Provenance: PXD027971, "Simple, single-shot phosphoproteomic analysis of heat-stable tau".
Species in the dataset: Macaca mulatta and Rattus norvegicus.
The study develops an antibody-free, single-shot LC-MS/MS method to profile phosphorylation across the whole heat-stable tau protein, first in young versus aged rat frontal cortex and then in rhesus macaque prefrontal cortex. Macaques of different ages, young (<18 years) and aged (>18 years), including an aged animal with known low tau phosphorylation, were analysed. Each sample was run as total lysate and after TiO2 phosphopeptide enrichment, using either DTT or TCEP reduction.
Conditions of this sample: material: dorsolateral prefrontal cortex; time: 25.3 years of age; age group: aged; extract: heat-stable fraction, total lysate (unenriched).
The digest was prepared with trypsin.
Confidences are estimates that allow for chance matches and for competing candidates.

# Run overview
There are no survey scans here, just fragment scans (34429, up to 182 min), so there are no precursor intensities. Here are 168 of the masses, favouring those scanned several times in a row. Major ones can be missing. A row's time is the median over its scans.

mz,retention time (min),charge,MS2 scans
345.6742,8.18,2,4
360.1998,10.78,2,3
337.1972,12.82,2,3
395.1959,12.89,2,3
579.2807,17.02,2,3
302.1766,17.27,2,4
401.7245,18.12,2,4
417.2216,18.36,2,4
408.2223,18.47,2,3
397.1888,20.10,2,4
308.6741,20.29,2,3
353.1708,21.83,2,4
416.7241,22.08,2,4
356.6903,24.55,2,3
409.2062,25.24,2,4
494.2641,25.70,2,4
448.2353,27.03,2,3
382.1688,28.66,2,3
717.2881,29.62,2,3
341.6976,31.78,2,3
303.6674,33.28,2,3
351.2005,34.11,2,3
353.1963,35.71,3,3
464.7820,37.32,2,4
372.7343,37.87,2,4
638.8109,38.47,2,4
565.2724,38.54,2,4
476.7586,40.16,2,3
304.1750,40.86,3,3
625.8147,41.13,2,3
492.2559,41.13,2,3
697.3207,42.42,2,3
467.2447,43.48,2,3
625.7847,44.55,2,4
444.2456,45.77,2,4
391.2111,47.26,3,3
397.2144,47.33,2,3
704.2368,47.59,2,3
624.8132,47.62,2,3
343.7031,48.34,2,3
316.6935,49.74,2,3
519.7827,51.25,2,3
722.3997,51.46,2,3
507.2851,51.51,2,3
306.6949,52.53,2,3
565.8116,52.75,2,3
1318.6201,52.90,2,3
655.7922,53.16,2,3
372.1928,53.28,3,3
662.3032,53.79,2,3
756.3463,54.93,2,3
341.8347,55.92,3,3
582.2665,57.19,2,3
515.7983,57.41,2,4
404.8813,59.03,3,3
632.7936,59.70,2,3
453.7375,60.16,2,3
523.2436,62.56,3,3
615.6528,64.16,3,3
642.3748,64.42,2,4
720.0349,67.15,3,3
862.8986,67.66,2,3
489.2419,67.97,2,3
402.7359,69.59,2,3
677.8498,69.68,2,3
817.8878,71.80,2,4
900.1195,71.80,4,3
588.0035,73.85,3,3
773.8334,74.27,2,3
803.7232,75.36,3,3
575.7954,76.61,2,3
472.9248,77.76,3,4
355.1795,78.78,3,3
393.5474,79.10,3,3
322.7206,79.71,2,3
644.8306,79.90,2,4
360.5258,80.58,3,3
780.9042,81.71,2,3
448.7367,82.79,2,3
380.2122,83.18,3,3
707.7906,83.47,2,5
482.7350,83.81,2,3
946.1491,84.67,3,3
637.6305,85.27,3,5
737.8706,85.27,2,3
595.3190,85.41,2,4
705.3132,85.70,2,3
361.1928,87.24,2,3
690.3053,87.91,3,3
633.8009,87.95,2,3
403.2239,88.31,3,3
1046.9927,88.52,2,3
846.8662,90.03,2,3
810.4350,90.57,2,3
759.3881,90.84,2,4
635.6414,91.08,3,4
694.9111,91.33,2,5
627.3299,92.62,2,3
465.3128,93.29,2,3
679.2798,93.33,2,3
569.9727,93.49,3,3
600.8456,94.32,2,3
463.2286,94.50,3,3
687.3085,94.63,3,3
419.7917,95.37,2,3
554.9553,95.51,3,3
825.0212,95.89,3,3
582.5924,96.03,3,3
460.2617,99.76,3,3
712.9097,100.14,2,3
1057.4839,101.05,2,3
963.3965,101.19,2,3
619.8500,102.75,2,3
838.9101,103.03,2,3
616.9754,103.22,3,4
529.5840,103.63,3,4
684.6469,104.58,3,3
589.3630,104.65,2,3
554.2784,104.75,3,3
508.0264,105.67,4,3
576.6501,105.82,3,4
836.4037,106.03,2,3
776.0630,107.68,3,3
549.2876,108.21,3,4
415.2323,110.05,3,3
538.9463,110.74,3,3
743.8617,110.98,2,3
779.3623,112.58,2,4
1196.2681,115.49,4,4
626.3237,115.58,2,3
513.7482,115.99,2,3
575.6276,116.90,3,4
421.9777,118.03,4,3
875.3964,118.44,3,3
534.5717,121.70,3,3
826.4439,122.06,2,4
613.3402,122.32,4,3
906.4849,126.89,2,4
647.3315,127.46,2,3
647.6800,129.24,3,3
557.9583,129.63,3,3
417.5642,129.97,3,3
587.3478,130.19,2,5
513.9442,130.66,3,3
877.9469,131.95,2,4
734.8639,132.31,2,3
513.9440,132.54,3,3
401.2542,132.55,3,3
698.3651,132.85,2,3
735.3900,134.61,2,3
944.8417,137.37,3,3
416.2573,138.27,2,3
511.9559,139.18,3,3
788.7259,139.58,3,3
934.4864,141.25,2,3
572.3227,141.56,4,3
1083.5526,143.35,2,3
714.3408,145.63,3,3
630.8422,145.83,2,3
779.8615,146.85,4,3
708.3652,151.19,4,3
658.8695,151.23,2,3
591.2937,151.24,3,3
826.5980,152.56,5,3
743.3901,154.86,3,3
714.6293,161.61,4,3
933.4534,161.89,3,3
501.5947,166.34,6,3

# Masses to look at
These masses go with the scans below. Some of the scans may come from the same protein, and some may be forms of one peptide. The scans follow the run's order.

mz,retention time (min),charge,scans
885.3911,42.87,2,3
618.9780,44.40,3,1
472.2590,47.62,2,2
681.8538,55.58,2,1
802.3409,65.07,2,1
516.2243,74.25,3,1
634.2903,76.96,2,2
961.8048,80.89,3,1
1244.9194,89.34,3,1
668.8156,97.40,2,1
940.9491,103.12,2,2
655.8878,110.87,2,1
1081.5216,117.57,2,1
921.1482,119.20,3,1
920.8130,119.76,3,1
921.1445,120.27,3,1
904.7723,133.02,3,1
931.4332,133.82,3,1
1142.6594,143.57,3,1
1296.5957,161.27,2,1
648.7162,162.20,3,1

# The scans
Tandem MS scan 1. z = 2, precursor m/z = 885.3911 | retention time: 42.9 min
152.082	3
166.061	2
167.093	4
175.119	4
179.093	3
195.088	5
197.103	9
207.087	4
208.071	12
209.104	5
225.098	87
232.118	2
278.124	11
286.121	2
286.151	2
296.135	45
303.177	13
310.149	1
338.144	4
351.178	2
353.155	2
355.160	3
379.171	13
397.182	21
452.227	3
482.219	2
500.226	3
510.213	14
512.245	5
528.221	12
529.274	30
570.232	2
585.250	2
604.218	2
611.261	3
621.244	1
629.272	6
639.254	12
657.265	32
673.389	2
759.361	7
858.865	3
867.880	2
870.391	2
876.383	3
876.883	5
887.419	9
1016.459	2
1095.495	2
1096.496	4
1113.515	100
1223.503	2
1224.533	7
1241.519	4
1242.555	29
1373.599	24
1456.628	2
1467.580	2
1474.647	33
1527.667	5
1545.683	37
Peak assignments:
* 175.119 = y1
* 303.177 = y2
* 529.274 = y4
* 759.361 = y6
* 887.419 = y7
* 1016.459 = y8
* 1113.515 = y9
* 1242.555 = y10
* 1373.599 = y11
* 1474.647 = y12
* 1545.683 = y13
* 225.098 = b2
* 296.135 = b3
* 397.182 = b4
* 528.221 = b5
* 657.265 = b6
* 1241.519 = b11
* 286.151 = y2-17
* 512.245 = y4-17
* 870.391 = y7-17
* 500.226 = y8-17^2
* 1095.495 = y9-18
* 1096.496 = y9-17
* 1456.628 = y12-18
* 1527.667 = y13-18
* 207.087 = b2-18
* 278.124 = b3-18
* 379.171 = b4-18
* 510.213 = b5-18
* 639.254 = b6-18
* 1223.503 = b11-18
* 197.103 = a2
* 629.272 = a6
* 876.383 = prec-18^2
* 876.883 = prec-17^2
* 209.104 = internal-HA
* 310.149 = internal-HAT
* 355.160 = internal-PEQ
* 585.250 = internal-PEQTE
Match: SHATMEPEQTEPEQR
Probability correct: 99%
Protein: Microtubule associated protein 1A (EGK_17426, G7MX09)

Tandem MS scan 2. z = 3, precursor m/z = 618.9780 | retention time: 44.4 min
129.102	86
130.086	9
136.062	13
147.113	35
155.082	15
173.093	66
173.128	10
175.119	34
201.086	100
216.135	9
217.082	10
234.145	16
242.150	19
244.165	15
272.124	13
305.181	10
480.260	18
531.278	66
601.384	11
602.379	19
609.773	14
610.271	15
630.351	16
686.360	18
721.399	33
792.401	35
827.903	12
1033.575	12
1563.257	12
Peak assignments:
* 147.113 = y1
* 234.145 = y2
* 305.181 = y3
* 531.278 = y5
* 630.351 = y6
* 686.360 = y13^2
* 792.401 = y15^2
* 201.086 = b2
* 272.124 = b3
* 129.102 = y1-18
* 130.086 = y1-17
* 216.135 = y2-18
* 173.093 = a2
Match: AEAPDKSSHSSKVPEASK
Probability correct: 90%
Protein: Microtubule associated protein 1A (EGK_17426, G7MX09)

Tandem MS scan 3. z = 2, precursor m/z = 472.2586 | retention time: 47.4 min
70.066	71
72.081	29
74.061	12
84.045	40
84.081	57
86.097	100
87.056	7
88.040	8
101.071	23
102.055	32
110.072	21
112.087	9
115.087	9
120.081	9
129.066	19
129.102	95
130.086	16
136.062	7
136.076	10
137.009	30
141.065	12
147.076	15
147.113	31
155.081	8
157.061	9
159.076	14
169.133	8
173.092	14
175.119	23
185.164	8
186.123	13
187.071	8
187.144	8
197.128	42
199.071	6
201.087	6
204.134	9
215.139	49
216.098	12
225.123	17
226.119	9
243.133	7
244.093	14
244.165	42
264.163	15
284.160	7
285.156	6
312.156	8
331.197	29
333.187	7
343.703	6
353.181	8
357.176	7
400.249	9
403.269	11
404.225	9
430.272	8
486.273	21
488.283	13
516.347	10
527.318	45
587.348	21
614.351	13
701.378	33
Peak assignments:
* 147.113 = y1
* 244.165 = y2
* 331.197 = y3
* 527.318 = y5
* 264.163 = y5^2
* 614.351 = y6
* 701.378 = y7
* 243.133 = b2
* 129.102 = y1-18
* 130.086 = y1-17
* 225.123 = b2-18
* 312.156 = b3-18
* 102.055 = a1
* 215.139 = a2
* 169.133 = internal-PV-28
* 197.128 = internal-PV
* 284.160 = internal-SPV
* 70.066 = imm(P)
* 72.081 = imm(V)
* 84.045 = imm(E-18)
* 84.081 = imm(K-17)
* 86.097 = imm(L/I)
Match: ELSSPVSPK
Probability correct: 99%
Protein: Microtubule associated protein 1A (EGK_17426, G7MX09)

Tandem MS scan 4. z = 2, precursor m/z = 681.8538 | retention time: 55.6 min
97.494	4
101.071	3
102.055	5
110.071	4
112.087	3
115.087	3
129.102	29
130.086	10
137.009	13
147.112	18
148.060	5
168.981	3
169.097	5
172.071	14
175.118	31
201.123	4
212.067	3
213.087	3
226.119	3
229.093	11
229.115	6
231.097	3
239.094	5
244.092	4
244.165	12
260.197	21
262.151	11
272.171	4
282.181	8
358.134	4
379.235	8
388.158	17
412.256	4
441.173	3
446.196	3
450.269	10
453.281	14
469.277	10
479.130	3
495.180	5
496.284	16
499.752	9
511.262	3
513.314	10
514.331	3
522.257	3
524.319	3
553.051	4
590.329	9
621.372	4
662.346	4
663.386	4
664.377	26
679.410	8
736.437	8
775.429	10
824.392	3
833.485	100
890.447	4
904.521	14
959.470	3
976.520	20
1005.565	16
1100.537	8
Peak assignments:
* 147.112 = y1
* 244.165 = y2
* 412.256 = y4
* 469.277 = y5
* 679.410 = y7
* 736.437 = y8
* 833.485 = y9
* 904.521 = y10
* 1005.565 = y11
* 172.071 = b2
* 229.093 = b3
* 358.134 = b4
* 129.102 = y1-18
* 130.086 = y1-17
* 212.067 = b3-17
* 441.173 = b5-18
* 226.119 = internal-APG
* 244.092 = internal-GGE
* 102.055 = imm(E)
Match: NGGETAPGPLGPAPK
Probability correct: 99%
Protein: non-specific serine/threonine protein kinase (LMTK3, F6ZF93)

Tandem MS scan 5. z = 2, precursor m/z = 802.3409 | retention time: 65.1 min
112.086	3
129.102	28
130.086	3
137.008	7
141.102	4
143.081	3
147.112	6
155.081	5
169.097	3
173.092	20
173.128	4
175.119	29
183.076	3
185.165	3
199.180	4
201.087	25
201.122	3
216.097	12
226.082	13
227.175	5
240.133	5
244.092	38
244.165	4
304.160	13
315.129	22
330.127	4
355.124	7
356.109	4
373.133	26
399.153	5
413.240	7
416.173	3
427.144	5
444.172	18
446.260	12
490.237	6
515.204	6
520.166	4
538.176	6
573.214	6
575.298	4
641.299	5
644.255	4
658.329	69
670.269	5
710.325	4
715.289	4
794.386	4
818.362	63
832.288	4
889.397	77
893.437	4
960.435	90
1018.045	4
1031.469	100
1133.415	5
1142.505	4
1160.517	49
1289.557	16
Peak assignments:
* 175.119 = y1
* 304.160 = y2
* 490.237 = y3
* 658.329 = y5
* 818.362 = y6
* 889.397 = y7
* 960.435 = y8
* 1031.469 = y9
* 1160.517 = y10
* 1289.557 = y11
* 201.087 = b2
* 315.129 = b3
* 444.172 = b4
* 573.214 = b5
* 644.255 = b6
* 715.289 = b7
* 641.299 = y5-17
* 1142.505 = y10-18
* 183.076 = b2-18
* 427.144 = b4-17
* 173.092 = a2
* 141.102 = internal-PA-28
* 143.081 = internal-AA
* 169.097 = internal-PA
* 216.097 = internal-EN-28
* 226.082 = internal-EN-18
* 244.092 = internal-EN
* 330.127 = internal-EEA
* 355.124 = internal-ENE-18
* 373.133 = internal-ENE
* 515.204 = internal-C[Carbamidomethyl]PAW
* 112.086 = imm(R-17)
Match: AENEEAAAC[Carbamidomethyl]PAWER
Probability correct: 99%
Protein: Microtubule associated protein 1A (EGK_17426, G7MX09)

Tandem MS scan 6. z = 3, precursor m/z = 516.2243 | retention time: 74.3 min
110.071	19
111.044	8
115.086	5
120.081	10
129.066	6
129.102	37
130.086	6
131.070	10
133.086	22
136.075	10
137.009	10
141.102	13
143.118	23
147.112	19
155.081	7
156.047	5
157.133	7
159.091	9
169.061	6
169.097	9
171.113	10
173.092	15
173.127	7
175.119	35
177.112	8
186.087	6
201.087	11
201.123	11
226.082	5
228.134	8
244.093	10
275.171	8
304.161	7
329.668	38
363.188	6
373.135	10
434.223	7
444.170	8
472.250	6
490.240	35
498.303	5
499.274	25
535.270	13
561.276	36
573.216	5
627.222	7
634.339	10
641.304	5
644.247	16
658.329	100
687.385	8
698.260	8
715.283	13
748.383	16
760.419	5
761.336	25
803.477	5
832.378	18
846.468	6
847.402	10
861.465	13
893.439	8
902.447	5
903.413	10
Against scan 5, the neutral mass is about 57.02 Da lighter. Recurring here: scan 5's b4, b5, b6, b7, y1, y2, y3 and y5. Moved by the same mass: scan 5's y6 to 761.336, y7 to 832.378, y8 to 903.413.
Peak assignments:
* 175.119 = y1
* 304.161 = y2
* 490.240 = y3
* 561.276 = y4
* 658.329 = y5
* 329.668 = y5^2
* 761.336 = y6
* 832.378 = y7
* 903.413 = y8
* 201.087 = b2
* 444.170 = b4
* 573.216 = b5
* 644.247 = b6
* 715.283 = b7
* 641.304 = y5-17
* 627.222 = b6-17
* 698.260 = b7-17
* 173.092 = a2
* 141.102 = internal-PA-28
* 169.097 = internal-PA
* 226.082 = internal-EN-18
* 244.093 = internal-EN
* 373.135 = internal-ENE
* 159.091 = imm(W)
Match: AENEEAAACPAWER
Probability correct: 99%
Protein: Microtubule associated protein 1A (EGK_17426, G7MX09)

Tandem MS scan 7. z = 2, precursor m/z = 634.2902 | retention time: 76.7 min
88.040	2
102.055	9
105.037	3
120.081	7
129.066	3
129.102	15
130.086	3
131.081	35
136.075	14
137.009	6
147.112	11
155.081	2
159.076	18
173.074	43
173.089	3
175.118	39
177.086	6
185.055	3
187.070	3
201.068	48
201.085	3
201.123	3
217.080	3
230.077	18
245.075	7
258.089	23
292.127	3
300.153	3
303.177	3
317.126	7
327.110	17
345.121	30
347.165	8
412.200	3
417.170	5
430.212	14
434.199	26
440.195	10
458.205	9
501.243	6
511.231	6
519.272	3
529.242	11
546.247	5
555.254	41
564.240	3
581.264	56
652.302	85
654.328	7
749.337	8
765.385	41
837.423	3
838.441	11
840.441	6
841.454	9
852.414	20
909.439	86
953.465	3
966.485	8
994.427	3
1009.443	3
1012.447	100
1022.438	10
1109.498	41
Peak assignments:
* 175.118 = y1
* 347.165 = y3
* 434.199 = y4
* 581.264 = y5
* 652.302 = y6
* 765.385 = y7
* 852.414 = y8
* 909.439 = y9
* 1012.447 = y10
* 1109.498 = y11
* 555.254 = y11^2
* 159.076 = b2
* 417.170 = y4-17
* 564.240 = y5-17
* 994.427 = y10-18
* 546.247 = y11-18^2
* 131.081 = a2
* 173.074 = internal-PC-28
* 201.068 = internal-PC
* 201.123 = internal-SL
* 258.089 = internal-PCG
* 292.127 = internal-FSG
* 345.121 = internal-PCGS
* 458.205 = internal-PCGSL
* 529.242 = internal-PCGSLA
* 88.040 = imm(D)
* 120.081 = imm(F)
Match: SAPCGSLAFSGDR
Probability correct: 99%
Protein: Microtubule associated protein 1A (EGK_17426, G7MX09)

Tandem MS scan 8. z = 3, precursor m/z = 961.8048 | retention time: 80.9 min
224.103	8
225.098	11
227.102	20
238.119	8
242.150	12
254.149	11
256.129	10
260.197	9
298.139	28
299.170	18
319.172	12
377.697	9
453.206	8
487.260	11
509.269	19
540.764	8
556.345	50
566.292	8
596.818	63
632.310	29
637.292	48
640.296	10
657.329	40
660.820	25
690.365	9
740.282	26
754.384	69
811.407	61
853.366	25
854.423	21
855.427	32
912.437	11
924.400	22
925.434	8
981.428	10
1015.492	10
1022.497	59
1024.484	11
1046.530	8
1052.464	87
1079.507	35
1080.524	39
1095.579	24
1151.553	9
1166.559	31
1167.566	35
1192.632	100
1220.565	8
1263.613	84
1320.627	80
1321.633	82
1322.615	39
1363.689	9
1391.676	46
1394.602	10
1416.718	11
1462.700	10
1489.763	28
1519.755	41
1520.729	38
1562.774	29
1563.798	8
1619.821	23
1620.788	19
Peak assignments:
* 260.197 = y2
* 556.345 = y5
* 1095.579 = y10
* 1192.632 = y11
* 596.818 = y11^2
* 1489.763 = y14
* 225.098 = b2
* 453.206 = b4
* 740.282 = b7
* 853.366 = b8
* 924.400 = b9
* 981.428 = b10
* 1052.464 = b11
* 1220.565 = b13
* 1394.602 = b15
* 1321.633 = y27-17^2
* 238.119 = internal-PAS-18
* 242.150 = internal-IAG
* 256.129 = internal-PAS
* 298.139 = internal-PEA
* 637.292 = internal-PPAQQD
Match: SHVEDGDIAGAPASSPEAPPAQQDPAQLK
Probability correct: 90%
Protein: Ribosome-binding protein 1 (RRBP1, F6T1R6)

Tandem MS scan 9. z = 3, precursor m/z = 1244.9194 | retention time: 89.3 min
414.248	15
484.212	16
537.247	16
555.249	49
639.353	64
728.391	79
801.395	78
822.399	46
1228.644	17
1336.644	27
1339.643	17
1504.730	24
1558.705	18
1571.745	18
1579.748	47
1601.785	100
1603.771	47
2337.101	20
Peak assignments:
* 414.248 = y4
* 639.353 = y6
* 1336.644 = y13
* 1504.730 = y15
* 1601.785 = y16
* 801.395 = y16^2
* 2337.101 = y23
* 1579.748 = y32^2
* 484.212 = b6-18
* 555.249 = b7-18
Match: AGQGTSAPPEASPTAAPESSTSFPPAPTSGMSHPQPAAR with an M+2 precursor
Probability correct: 60%
Protein: UV excision repair protein RAD23 (RAD23A, G7NLC4), if the peptide is right

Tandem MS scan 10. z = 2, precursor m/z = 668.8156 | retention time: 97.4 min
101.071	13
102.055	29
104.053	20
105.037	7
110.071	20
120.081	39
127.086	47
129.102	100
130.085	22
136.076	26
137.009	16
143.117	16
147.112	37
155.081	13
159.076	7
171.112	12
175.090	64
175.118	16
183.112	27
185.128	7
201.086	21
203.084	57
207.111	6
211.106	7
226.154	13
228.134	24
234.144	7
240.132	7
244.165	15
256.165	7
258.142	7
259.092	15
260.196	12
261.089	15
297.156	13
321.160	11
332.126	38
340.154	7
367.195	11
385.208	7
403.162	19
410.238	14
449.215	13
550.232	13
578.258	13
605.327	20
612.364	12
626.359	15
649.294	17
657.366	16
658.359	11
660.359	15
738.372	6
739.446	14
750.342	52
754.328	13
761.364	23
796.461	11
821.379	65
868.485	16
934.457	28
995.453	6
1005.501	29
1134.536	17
Peak assignments:
* 147.112 = y1
* 321.160 = y3
* 449.215 = y4
* 578.258 = y5
* 649.294 = y6
* 750.342 = y7
* 821.379 = y8
* 934.457 = y9
* 1005.501 = y10
* 1134.536 = y11
* 203.084 = b2
* 332.126 = b3
* 403.162 = b4
* 129.102 = y1-18
* 130.085 = y1-17
* 175.090 = a2
* 256.165 = internal-ALA
* 385.208 = internal-EALA
* 101.071 = imm(Q)
* 102.055 = imm(E)
* 104.053 = imm(M)
Match: AMEALATAEQACK
Probability correct: 99%
Protein: Ribosome-binding protein 1 (RRBP1, F6T1R6)

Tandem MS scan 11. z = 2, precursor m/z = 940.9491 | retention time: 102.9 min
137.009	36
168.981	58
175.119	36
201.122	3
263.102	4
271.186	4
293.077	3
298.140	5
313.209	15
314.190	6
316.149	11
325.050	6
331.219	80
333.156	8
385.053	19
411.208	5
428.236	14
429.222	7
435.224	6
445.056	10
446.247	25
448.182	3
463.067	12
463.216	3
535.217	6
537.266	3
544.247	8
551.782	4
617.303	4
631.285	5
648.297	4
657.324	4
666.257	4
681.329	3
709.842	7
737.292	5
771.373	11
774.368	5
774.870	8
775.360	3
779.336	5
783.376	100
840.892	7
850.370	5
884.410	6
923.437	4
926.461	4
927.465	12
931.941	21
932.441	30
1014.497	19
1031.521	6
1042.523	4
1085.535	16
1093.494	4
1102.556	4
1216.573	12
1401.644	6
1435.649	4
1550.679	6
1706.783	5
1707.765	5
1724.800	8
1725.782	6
Peak assignments:
* 175.119 = y1
* 331.219 = y2
* 446.247 = y3
* 1031.521 = y9
* 1102.556 = y10
* 551.782 = y10^2
* 617.303 = y11^2
* 681.329 = y12^2
* 709.842 = y13^2
* 783.376 = y14^2
* 840.892 = y15^2
* 884.410 = y16^2
* 201.122 = b2
* 316.149 = b3
* 463.216 = b4
* 648.297 = b6
* 779.336 = b7
* 850.370 = b8
* 1093.494 = b11
* 1435.649 = b14
* 1550.679 = b15
* 1706.783 = b16
* 313.209 = y2-18
* 314.190 = y2-17
* 428.236 = y3-18
* 429.222 = y3-17
* 544.247 = y4-17
* 657.324 = y5-17
* 771.373 = y6-17
* 927.465 = y8-17
* 1014.497 = y9-17
* 1085.535 = y10-17
* 1216.573 = y11-17
* 1401.644 = y13-17
* 774.368 = y14-18^2
* 774.870 = y14-17^2
* 298.140 = b3-18
* 435.224 = a4
* 931.941 = prec-18^2
* 932.441 = prec-17^2
* 263.102 = internal-DF
* 333.156 = internal-FGQ
* 448.182 = internal-DFGQ
Match: ISDFGQMASGVNIDDRR
Probability correct: 75%

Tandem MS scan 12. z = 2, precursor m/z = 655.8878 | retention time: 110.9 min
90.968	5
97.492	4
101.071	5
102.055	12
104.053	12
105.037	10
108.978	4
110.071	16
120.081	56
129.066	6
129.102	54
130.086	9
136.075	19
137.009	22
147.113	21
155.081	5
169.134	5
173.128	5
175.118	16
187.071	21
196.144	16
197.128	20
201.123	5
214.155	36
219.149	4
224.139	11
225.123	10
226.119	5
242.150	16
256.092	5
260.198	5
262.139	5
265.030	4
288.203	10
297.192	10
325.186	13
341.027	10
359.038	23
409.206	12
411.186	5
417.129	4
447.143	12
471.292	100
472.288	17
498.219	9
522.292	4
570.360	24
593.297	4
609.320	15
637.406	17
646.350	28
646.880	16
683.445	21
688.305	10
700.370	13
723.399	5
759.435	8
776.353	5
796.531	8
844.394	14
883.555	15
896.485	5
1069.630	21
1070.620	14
Peak assignments:
* 147.113 = y1
* 260.198 = y2
* 471.292 = y5
* 570.360 = y6
* 683.445 = y7
* 796.531 = y8
* 883.555 = y9
* 1069.630 = y11
* 242.150 = b2
* 129.102 = y1-18
* 130.086 = y1-17
* 224.139 = b2-18
* 225.123 = b2-17
* 411.186 = b4-17
* 498.219 = b5-17
* 723.399 = b7-18
* 101.071 = a1
* 214.155 = a2
* 646.880 = prec-18^2
* 325.186 = internal-PGGI
* 102.055 = imm(E)
Match: QIGESLIVPGGIK
Probability correct: 99%
Protein: Dihydropyrimidinase-related protein 4 (DPYSL4, H9H4A4)

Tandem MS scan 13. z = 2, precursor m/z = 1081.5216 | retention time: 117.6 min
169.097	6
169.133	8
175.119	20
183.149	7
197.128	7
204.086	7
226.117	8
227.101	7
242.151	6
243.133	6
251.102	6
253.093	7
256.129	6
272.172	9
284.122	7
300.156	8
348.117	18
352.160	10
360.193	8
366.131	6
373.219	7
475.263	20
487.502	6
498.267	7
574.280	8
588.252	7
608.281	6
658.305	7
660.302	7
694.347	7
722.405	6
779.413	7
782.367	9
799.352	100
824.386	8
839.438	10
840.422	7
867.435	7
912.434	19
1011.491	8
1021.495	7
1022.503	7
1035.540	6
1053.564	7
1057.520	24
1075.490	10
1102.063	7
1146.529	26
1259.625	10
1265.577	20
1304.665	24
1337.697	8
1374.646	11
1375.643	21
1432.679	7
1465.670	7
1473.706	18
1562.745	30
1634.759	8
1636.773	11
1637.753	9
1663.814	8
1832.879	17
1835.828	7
Peak assignments:
* 588.252 = y5
* 799.352 = y7
* 912.434 = y8
* 1075.490 = y9
* 1146.529 = y10
* 1259.625 = y11
* 1374.646 = y12
* 1473.706 = y13
* 1636.773 = y14
* 1832.879 = y16
* 226.117 = internal-GAP
* 300.156 = internal-DLA
* 360.193 = internal-PVY
* 574.280 = internal-PVYVD
Match: GGSGAPVYVDLAYIPNHC[Carbamidomethyl]SGK
Probability correct: 99%
Protein: Microtubule associated protein 1A (EGK_17426, G7MX09)

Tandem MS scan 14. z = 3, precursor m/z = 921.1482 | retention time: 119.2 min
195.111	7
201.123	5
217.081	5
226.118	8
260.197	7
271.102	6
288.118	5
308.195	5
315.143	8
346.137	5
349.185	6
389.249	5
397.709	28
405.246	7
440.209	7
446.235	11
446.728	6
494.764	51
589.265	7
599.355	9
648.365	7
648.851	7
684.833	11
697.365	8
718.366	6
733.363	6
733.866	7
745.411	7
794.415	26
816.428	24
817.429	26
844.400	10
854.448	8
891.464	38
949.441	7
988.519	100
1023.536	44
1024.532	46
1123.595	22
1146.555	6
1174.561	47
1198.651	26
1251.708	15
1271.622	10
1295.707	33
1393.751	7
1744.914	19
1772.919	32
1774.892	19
Peak assignments:
* 697.365 = y6
* 349.185 = y6^2
* 794.415 = y7
* 397.709 = y7^2
* 891.464 = y8
* 446.235 = y8^2
* 988.519 = y9
* 494.764 = y9^2
* 1198.651 = y11
* 1295.707 = y12
* 648.365 = y12^2
* 745.411 = y14^2
* 315.143 = b3
* 949.441 = b8
* 1174.561 = b10
* 1271.622 = b11
* 684.833 = b12^2
* 733.363 = b13^2
* 1772.919 = b16
* 1023.536 = b19-18^2
* 1744.914 = a16
* 195.111 = internal-PP
* 226.118 = internal-PQ
* 308.195 = internal-PPL
* 405.246 = internal-PPPL
* 599.355 = internal-PPPPPL
* 733.866 = b13^2+i
Match: AGWVDYTRPQPPPPPLPPPPEAQPR with an M+1 precursor
Probability correct: 90%
Protein: non-specific serine/threonine protein kinase (LMTK3, F6ZF93)

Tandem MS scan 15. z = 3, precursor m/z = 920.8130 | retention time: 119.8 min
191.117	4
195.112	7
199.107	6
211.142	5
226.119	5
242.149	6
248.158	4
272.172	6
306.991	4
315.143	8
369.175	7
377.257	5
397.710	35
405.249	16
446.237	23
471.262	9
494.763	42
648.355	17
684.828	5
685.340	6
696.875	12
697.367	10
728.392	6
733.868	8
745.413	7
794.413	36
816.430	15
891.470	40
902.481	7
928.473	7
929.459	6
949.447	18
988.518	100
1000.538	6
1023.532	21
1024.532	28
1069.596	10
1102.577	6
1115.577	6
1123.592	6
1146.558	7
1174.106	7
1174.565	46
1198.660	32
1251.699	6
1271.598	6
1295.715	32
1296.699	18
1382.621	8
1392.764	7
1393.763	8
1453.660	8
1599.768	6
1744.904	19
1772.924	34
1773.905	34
Peak assignments:
* 272.172 = y2
* 471.262 = y4
* 697.367 = y6
* 794.413 = y7
* 397.710 = y7^2
* 891.470 = y8
* 446.237 = y8^2
* 988.518 = y9
* 494.763 = y9^2
* 1198.660 = y11
* 1295.715 = y12
* 648.355 = y12^2
* 1392.764 = y13
* 696.875 = y13^2
* 745.413 = y14^2
* 1174.106 = y21^2
* 315.143 = b3
* 949.447 = b8
* 1174.565 = b10
* 1271.598 = b11
* 684.828 = b12^2
* 1772.924 = b16
* 1023.532 = b19-18^2
* 1744.904 = a16
* 195.112 = internal-PP
* 211.142 = internal-PL
* 226.119 = internal-PQ
* 405.249 = internal-PPPL
* 1393.763 = y13+i
Match: AGWVDYTRPQPPPPPLPPPPEAQPR
Probability correct: 99%
Protein: non-specific serine/threonine protein kinase (LMTK3, F6ZF93)

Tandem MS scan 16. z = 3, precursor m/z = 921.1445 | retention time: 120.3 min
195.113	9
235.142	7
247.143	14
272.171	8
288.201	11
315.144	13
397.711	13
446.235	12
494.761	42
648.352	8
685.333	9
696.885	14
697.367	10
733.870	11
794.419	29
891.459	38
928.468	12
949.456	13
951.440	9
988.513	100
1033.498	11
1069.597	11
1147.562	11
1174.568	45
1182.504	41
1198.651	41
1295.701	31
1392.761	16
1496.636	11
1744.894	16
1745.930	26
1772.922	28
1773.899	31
Peak assignments:
* 272.171 = y2
* 697.367 = y6
* 794.419 = y7
* 397.711 = y7^2
* 891.459 = y8
* 446.235 = y8^2
* 988.513 = y9
* 494.761 = y9^2
* 1198.651 = y11
* 1295.701 = y12
* 648.352 = y12^2
* 1392.761 = y13
* 696.885 = y13^2
* 315.144 = b3
* 949.456 = b8
* 1174.568 = b10
* 1772.922 = b16
* 195.113 = internal-PP
Match: AGWVDYTRPQPPPPPLPPPPEAQPR with an M+1 precursor
Probability correct: 90%
Protein: non-specific serine/threonine protein kinase (LMTK3, F6ZF93)

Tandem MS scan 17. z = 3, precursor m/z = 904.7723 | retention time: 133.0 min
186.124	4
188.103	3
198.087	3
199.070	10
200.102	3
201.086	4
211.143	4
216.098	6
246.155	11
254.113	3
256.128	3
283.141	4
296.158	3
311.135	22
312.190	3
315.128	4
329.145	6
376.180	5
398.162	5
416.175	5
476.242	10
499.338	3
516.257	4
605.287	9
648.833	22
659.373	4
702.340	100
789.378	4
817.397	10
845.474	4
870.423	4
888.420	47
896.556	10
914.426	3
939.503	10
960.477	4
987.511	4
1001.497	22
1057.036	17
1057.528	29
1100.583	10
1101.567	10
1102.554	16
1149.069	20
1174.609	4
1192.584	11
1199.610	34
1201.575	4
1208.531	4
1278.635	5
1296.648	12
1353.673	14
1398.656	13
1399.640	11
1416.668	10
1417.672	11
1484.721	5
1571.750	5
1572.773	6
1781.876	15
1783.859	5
Peak assignments:
* 246.155 = y2
* 188.103 = y3^2
* 476.242 = y4
* 605.287 = y5
* 702.340 = y6
* 888.420 = y7
* 1001.497 = y8
* 1102.554 = y9
* 1199.610 = y10
* 1296.648 = y11
* 648.833 = y11^2
* 1353.673 = y12
* 1484.721 = y13
* 1571.750 = y14
* 1781.876 = y16
* 1057.036 = y19^2
* 1149.069 = y21^2
* 1192.584 = y22^2
* 201.086 = b2
* 329.145 = b3
* 416.175 = b4
* 1416.668 = b14
* 1278.635 = y11-18
* 311.135 = b3-18
* 398.162 = b4-18
* 1398.656 = b14-18
* 1399.640 = b14-17
* 198.087 = internal-QS-18
* 200.102 = internal-AQ
* 211.143 = internal-PI
* 216.098 = internal-QS
* 296.158 = internal-PPT
* 312.190 = internal-PTL
* 516.257 = internal-PSPPH
* 1417.672 = b14+i
Match: EAQSPSPPHPISMGPPTLWPETEAR
Probability correct: 99%
Protein: Microtubule associated protein 1A (EGK_17426, G7MX09)

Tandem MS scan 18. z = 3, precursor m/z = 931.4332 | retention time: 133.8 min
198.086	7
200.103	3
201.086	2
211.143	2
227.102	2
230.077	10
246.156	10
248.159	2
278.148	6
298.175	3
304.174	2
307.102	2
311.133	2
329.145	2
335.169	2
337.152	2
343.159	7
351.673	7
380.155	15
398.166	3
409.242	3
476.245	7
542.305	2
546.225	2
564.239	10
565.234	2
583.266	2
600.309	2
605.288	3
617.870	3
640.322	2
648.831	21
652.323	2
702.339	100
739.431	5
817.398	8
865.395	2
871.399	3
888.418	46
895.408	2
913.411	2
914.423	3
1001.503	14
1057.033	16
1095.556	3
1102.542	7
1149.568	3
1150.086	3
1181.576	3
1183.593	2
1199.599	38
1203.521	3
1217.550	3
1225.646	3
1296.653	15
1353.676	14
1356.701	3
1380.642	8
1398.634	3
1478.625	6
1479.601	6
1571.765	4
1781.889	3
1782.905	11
Relative to scan 17, this peptide measures about 79.98 Da heavier. Recurring here: scan 17's y8, y9, y10, y11, y11^2, y12, y16 and y19^2.
Peak assignments:
* 246.156 = y2
* 476.245 = y4
* 605.288 = y5
* 702.339 = y6
* 351.673 = y6^2
* 888.418 = y7
* 1001.503 = y8
* 1102.542 = y9
* 1199.599 = y10
* 600.309 = y10^2
* 1296.653 = y11
* 648.831 = y11^2
* 1353.676 = y12
* 1781.889 = y16
* 1057.033 = y19^2
* 201.086 = b2
* 329.145 = b3
* 343.159 = y6-17^2
* 871.399 = y7-17
* 640.322 = y11-17^2
* 311.133 = b3-18
* 398.166 = b4-98
* 913.411 = b9-98
* 1203.521 = b11-18
* 1398.634 = b14-98
* 1479.601 = b14-17
* 200.103 = internal-AQ
* 211.143 = internal-PI
* 227.102 = internal-PE
* 298.175 = internal-PIS
* 409.242 = internal-PPTL
* 542.305 = internal-PPHPI
Match: EAQS[Phospho]PSPPHPISMGPPTLWPETEAR
Probability correct: 65%
Other possibilities: EAQSPS[Phospho]PPHPISMGPPTLWPETEAR (30%)
Protein: Microtubule associated protein 1A (EGK_17426, G7MX09)

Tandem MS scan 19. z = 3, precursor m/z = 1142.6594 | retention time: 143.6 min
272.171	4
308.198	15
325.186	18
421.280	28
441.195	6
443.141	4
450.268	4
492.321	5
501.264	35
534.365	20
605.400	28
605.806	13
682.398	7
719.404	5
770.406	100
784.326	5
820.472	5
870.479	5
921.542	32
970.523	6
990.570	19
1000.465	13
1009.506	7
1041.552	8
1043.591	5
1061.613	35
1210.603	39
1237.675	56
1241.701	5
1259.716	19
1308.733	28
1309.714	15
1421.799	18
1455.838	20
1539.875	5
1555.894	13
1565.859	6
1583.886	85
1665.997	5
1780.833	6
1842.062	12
Peak assignments:
* 501.264 = y4
* 770.406 = y7
* 970.523 = y9
* 1041.552 = y10
* 1237.675 = y12
* 1308.733 = y13
* 1421.799 = y14
* 1842.062 = y18
* 921.542 = y18^2
* 820.472 = b8
* 990.570 = b10
* 1061.613 = b11
* 1259.716 = b13
* 1455.838 = b15
* 1583.886 = b16
* 1043.591 = b11-18
* 1241.701 = b13-18
* 719.404 = b15-18^2
* 1565.859 = b16-18
* 1555.894 = a16
* 308.198 = internal-PPI
* 325.186 = internal-PVQ
* 421.280 = internal-PPII
* 534.365 = internal-PPIII
* 605.400 = internal-PPIIIA
Match: EPVRAPAVAVAPTPVQPPIIIAPVATVPATPQEK with an M+1 precursor
Probability correct: 90%
Protein: Ribosome-binding protein 1 (RRBP1, F6T1R6)

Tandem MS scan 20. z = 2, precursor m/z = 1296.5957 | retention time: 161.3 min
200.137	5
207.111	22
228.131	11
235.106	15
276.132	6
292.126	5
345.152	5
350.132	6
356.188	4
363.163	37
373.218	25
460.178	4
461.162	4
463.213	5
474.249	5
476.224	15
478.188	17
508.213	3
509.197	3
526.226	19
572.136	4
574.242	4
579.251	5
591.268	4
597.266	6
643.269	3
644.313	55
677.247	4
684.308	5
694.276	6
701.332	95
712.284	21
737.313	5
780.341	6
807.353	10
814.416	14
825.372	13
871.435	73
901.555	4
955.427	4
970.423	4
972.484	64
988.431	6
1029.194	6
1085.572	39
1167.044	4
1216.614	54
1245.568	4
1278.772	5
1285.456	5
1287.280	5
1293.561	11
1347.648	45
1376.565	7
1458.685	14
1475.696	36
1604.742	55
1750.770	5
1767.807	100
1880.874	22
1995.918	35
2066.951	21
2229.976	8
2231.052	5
Peak assignments:
* 373.218 = y3
* 476.224 = y4
* 644.313 = y6
* 701.332 = y7
* 814.416 = y8
* 871.435 = y9
* 972.484 = y10
* 1085.572 = y11
* 1216.614 = y12
* 1347.648 = y13
* 1475.696 = y14
* 1604.742 = y15
* 1767.807 = y16
* 1880.874 = y17
* 1995.918 = y18
* 2066.951 = y19
* 235.106 = b2
* 363.163 = b3
* 526.226 = b4
* 597.266 = b5
* 712.284 = b6
* 825.372 = b7
* 988.431 = b8
* 1376.565 = b11
* 356.188 = y3-17
* 684.308 = y7-17
* 1458.685 = y14-17
* 1750.770 = y16-17
* 345.152 = b3-18
* 508.213 = b4-18
* 509.197 = b4-17
* 579.251 = b5-18
* 694.276 = b6-18
* 807.353 = b7-18
* 970.423 = b8-18
* 207.111 = a2
* 228.131 = internal-GLG
* 276.132 = internal-FQ
* 292.126 = internal-QY
* 350.132 = internal-YAD
* 463.213 = internal-YADI
* 478.188 = internal-QYAD
Match: SFQYADIYEQMMLTGLGPACPTR
Probability correct: 99%
Protein: Microtubule associated protein 1A (EGK_17426, G7MX09)

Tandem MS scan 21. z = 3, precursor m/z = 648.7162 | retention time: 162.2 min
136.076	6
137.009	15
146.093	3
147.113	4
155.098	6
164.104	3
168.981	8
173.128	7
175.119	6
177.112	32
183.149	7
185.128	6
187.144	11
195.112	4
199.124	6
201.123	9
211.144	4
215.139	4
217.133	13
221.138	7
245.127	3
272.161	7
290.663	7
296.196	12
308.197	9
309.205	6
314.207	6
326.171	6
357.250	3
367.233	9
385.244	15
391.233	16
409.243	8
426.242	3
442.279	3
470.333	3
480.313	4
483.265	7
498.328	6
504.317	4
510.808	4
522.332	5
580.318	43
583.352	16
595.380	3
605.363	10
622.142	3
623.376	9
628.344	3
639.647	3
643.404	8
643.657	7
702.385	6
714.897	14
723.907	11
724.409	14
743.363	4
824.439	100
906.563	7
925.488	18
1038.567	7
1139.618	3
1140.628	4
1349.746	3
Peak assignments:
* 175.119 = y1
* 426.242 = y4
* 483.265 = y5
* 580.318 = y6
* 290.663 = y6^2
* 824.439 = y8
* 925.488 = y9
* 1038.567 = y10
* 1139.618 = y11
* 1349.746 = y13
* 723.907 = y14^2
* 201.123 = b2
* 314.207 = b3
* 385.244 = b4
* 498.328 = b5
* 595.380 = b6
* 906.563 = b9
* 714.897 = y14-18^2
* 296.196 = b3-18
* 367.233 = b4-18
* 480.313 = b5-18
* 173.128 = a2
* 357.250 = a4
* 470.333 = a5
* 183.149 = internal-LP-28
* 185.128 = internal-LA
* 187.144 = internal-LT-28
* 195.112 = internal-PP
* 211.144 = internal-LP
* 215.139 = internal-LT
* 217.133 = internal-PF-28
* 245.127 = internal-PF
* 272.161 = internal-SLA
* 308.197 = internal-LPP
* 409.243 = internal-PPLT
* 623.376 = internal-PPLTLT
* 724.409 = y14^2+i
* 1140.628 = y11+i
Match: LSLALPPLTLTPFPGPGPR
Probability correct: 99%
Protein: non-specific serine/threonine protein kinase (LMTK3, F6ZF93)

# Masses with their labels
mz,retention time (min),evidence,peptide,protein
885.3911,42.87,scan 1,SHATMEPEQTEPEQR,Microtubule associated protein 1A (G7MX09)
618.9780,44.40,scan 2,AEAPDKSSHSSKVPEASK,Microtubule associated protein 1A (G7MX09)
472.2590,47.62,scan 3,ELSSPVSPK,Microtubule associated protein 1A (G7MX09)
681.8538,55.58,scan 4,NGGETAPGPLGPAPK,LMTK3
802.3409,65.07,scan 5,AENEEAAAC[Carbamidomethyl]PAWER,Microtubule associated protein 1A (G7MX09)
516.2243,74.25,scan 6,AENEEAAACPAWER,Microtubule associated protein 1A (G7MX09)
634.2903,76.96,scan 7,SAPCGSLAFSGDR,Microtubule associated protein 1A (G7MX09)
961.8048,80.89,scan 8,SHVEDGDIAGAPASSPEAPPAQQDPAQLK,RRBP1
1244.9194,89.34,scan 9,AGQGTSAPPEASPTAAPESSTSFPPAPTSGMSHPQPAAR with an M+2 precursor (uncertain),"RAD23A, if the peptide is right"
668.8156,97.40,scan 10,AMEALATAEQACK,RRBP1
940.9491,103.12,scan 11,ISDFGQMASGVNIDDRR (uncertain),-
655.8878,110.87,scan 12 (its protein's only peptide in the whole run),QIGESLIVPGGIK,DPYSL4 (rests on one peptide)
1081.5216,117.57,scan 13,GGSGAPVYVDLAYIPNHC[Carbamidomethyl]SGK,Microtubule associated protein 1A (G7MX09)
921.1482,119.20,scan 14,AGWVDYTRPQPPPPPLPPPPEAQPR with an M+1 precursor,LMTK3
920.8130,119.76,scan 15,AGWVDYTRPQPPPPPLPPPPEAQPR,LMTK3
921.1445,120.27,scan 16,AGWVDYTRPQPPPPPLPPPPEAQPR with an M+1 precursor,LMTK3
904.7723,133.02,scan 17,EAQSPSPPHPISMGPPTLWPETEAR,Microtubule associated protein 1A (G7MX09)
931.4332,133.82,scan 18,EAQS[Phospho]PSPPHPISMGPPTLWPETEAR (site uncertain),Microtubule associated protein 1A (G7MX09)
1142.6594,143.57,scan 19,EPVRAPAVAVAPTPVQPPIIIAPVATVPATPQEK with an M+1 precursor,RRBP1
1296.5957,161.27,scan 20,SFQYADIYEQMMLTGLGPACPTR,Microtubule associated protein 1A (G7MX09)
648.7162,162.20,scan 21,LSLALPPLTLTPFPGPGPR,LMTK3

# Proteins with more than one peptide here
- Scans 1, 2, 3, 5, 6, 7, 13, 17, 18 and 20: 8 peptides of Microtubule associated protein 1A (EGK_17426, G7MX09). These scans cover residues 2203-2235, 2245-2267, 2297-2305, 2402-2426, 2469-2481, 2658-2671 and 2874-2894 of its 2992 residues.
- Scans 4, 14, 15, 16 and 21: 3 peptides of non-specific serine/threonine protein kinase (LMTK3, F6ZF93). These scans cover residues 1095-1109, 1164-1188 and 1260-1278 of its 1489 residues.
- Scans 8, 10 and 19: 3 peptides of Ribosome-binding protein 1 (RRBP1, F6T1R6). These scans cover residues 98-131, 1054-1066 and 1290-1318 of its 1437 residues.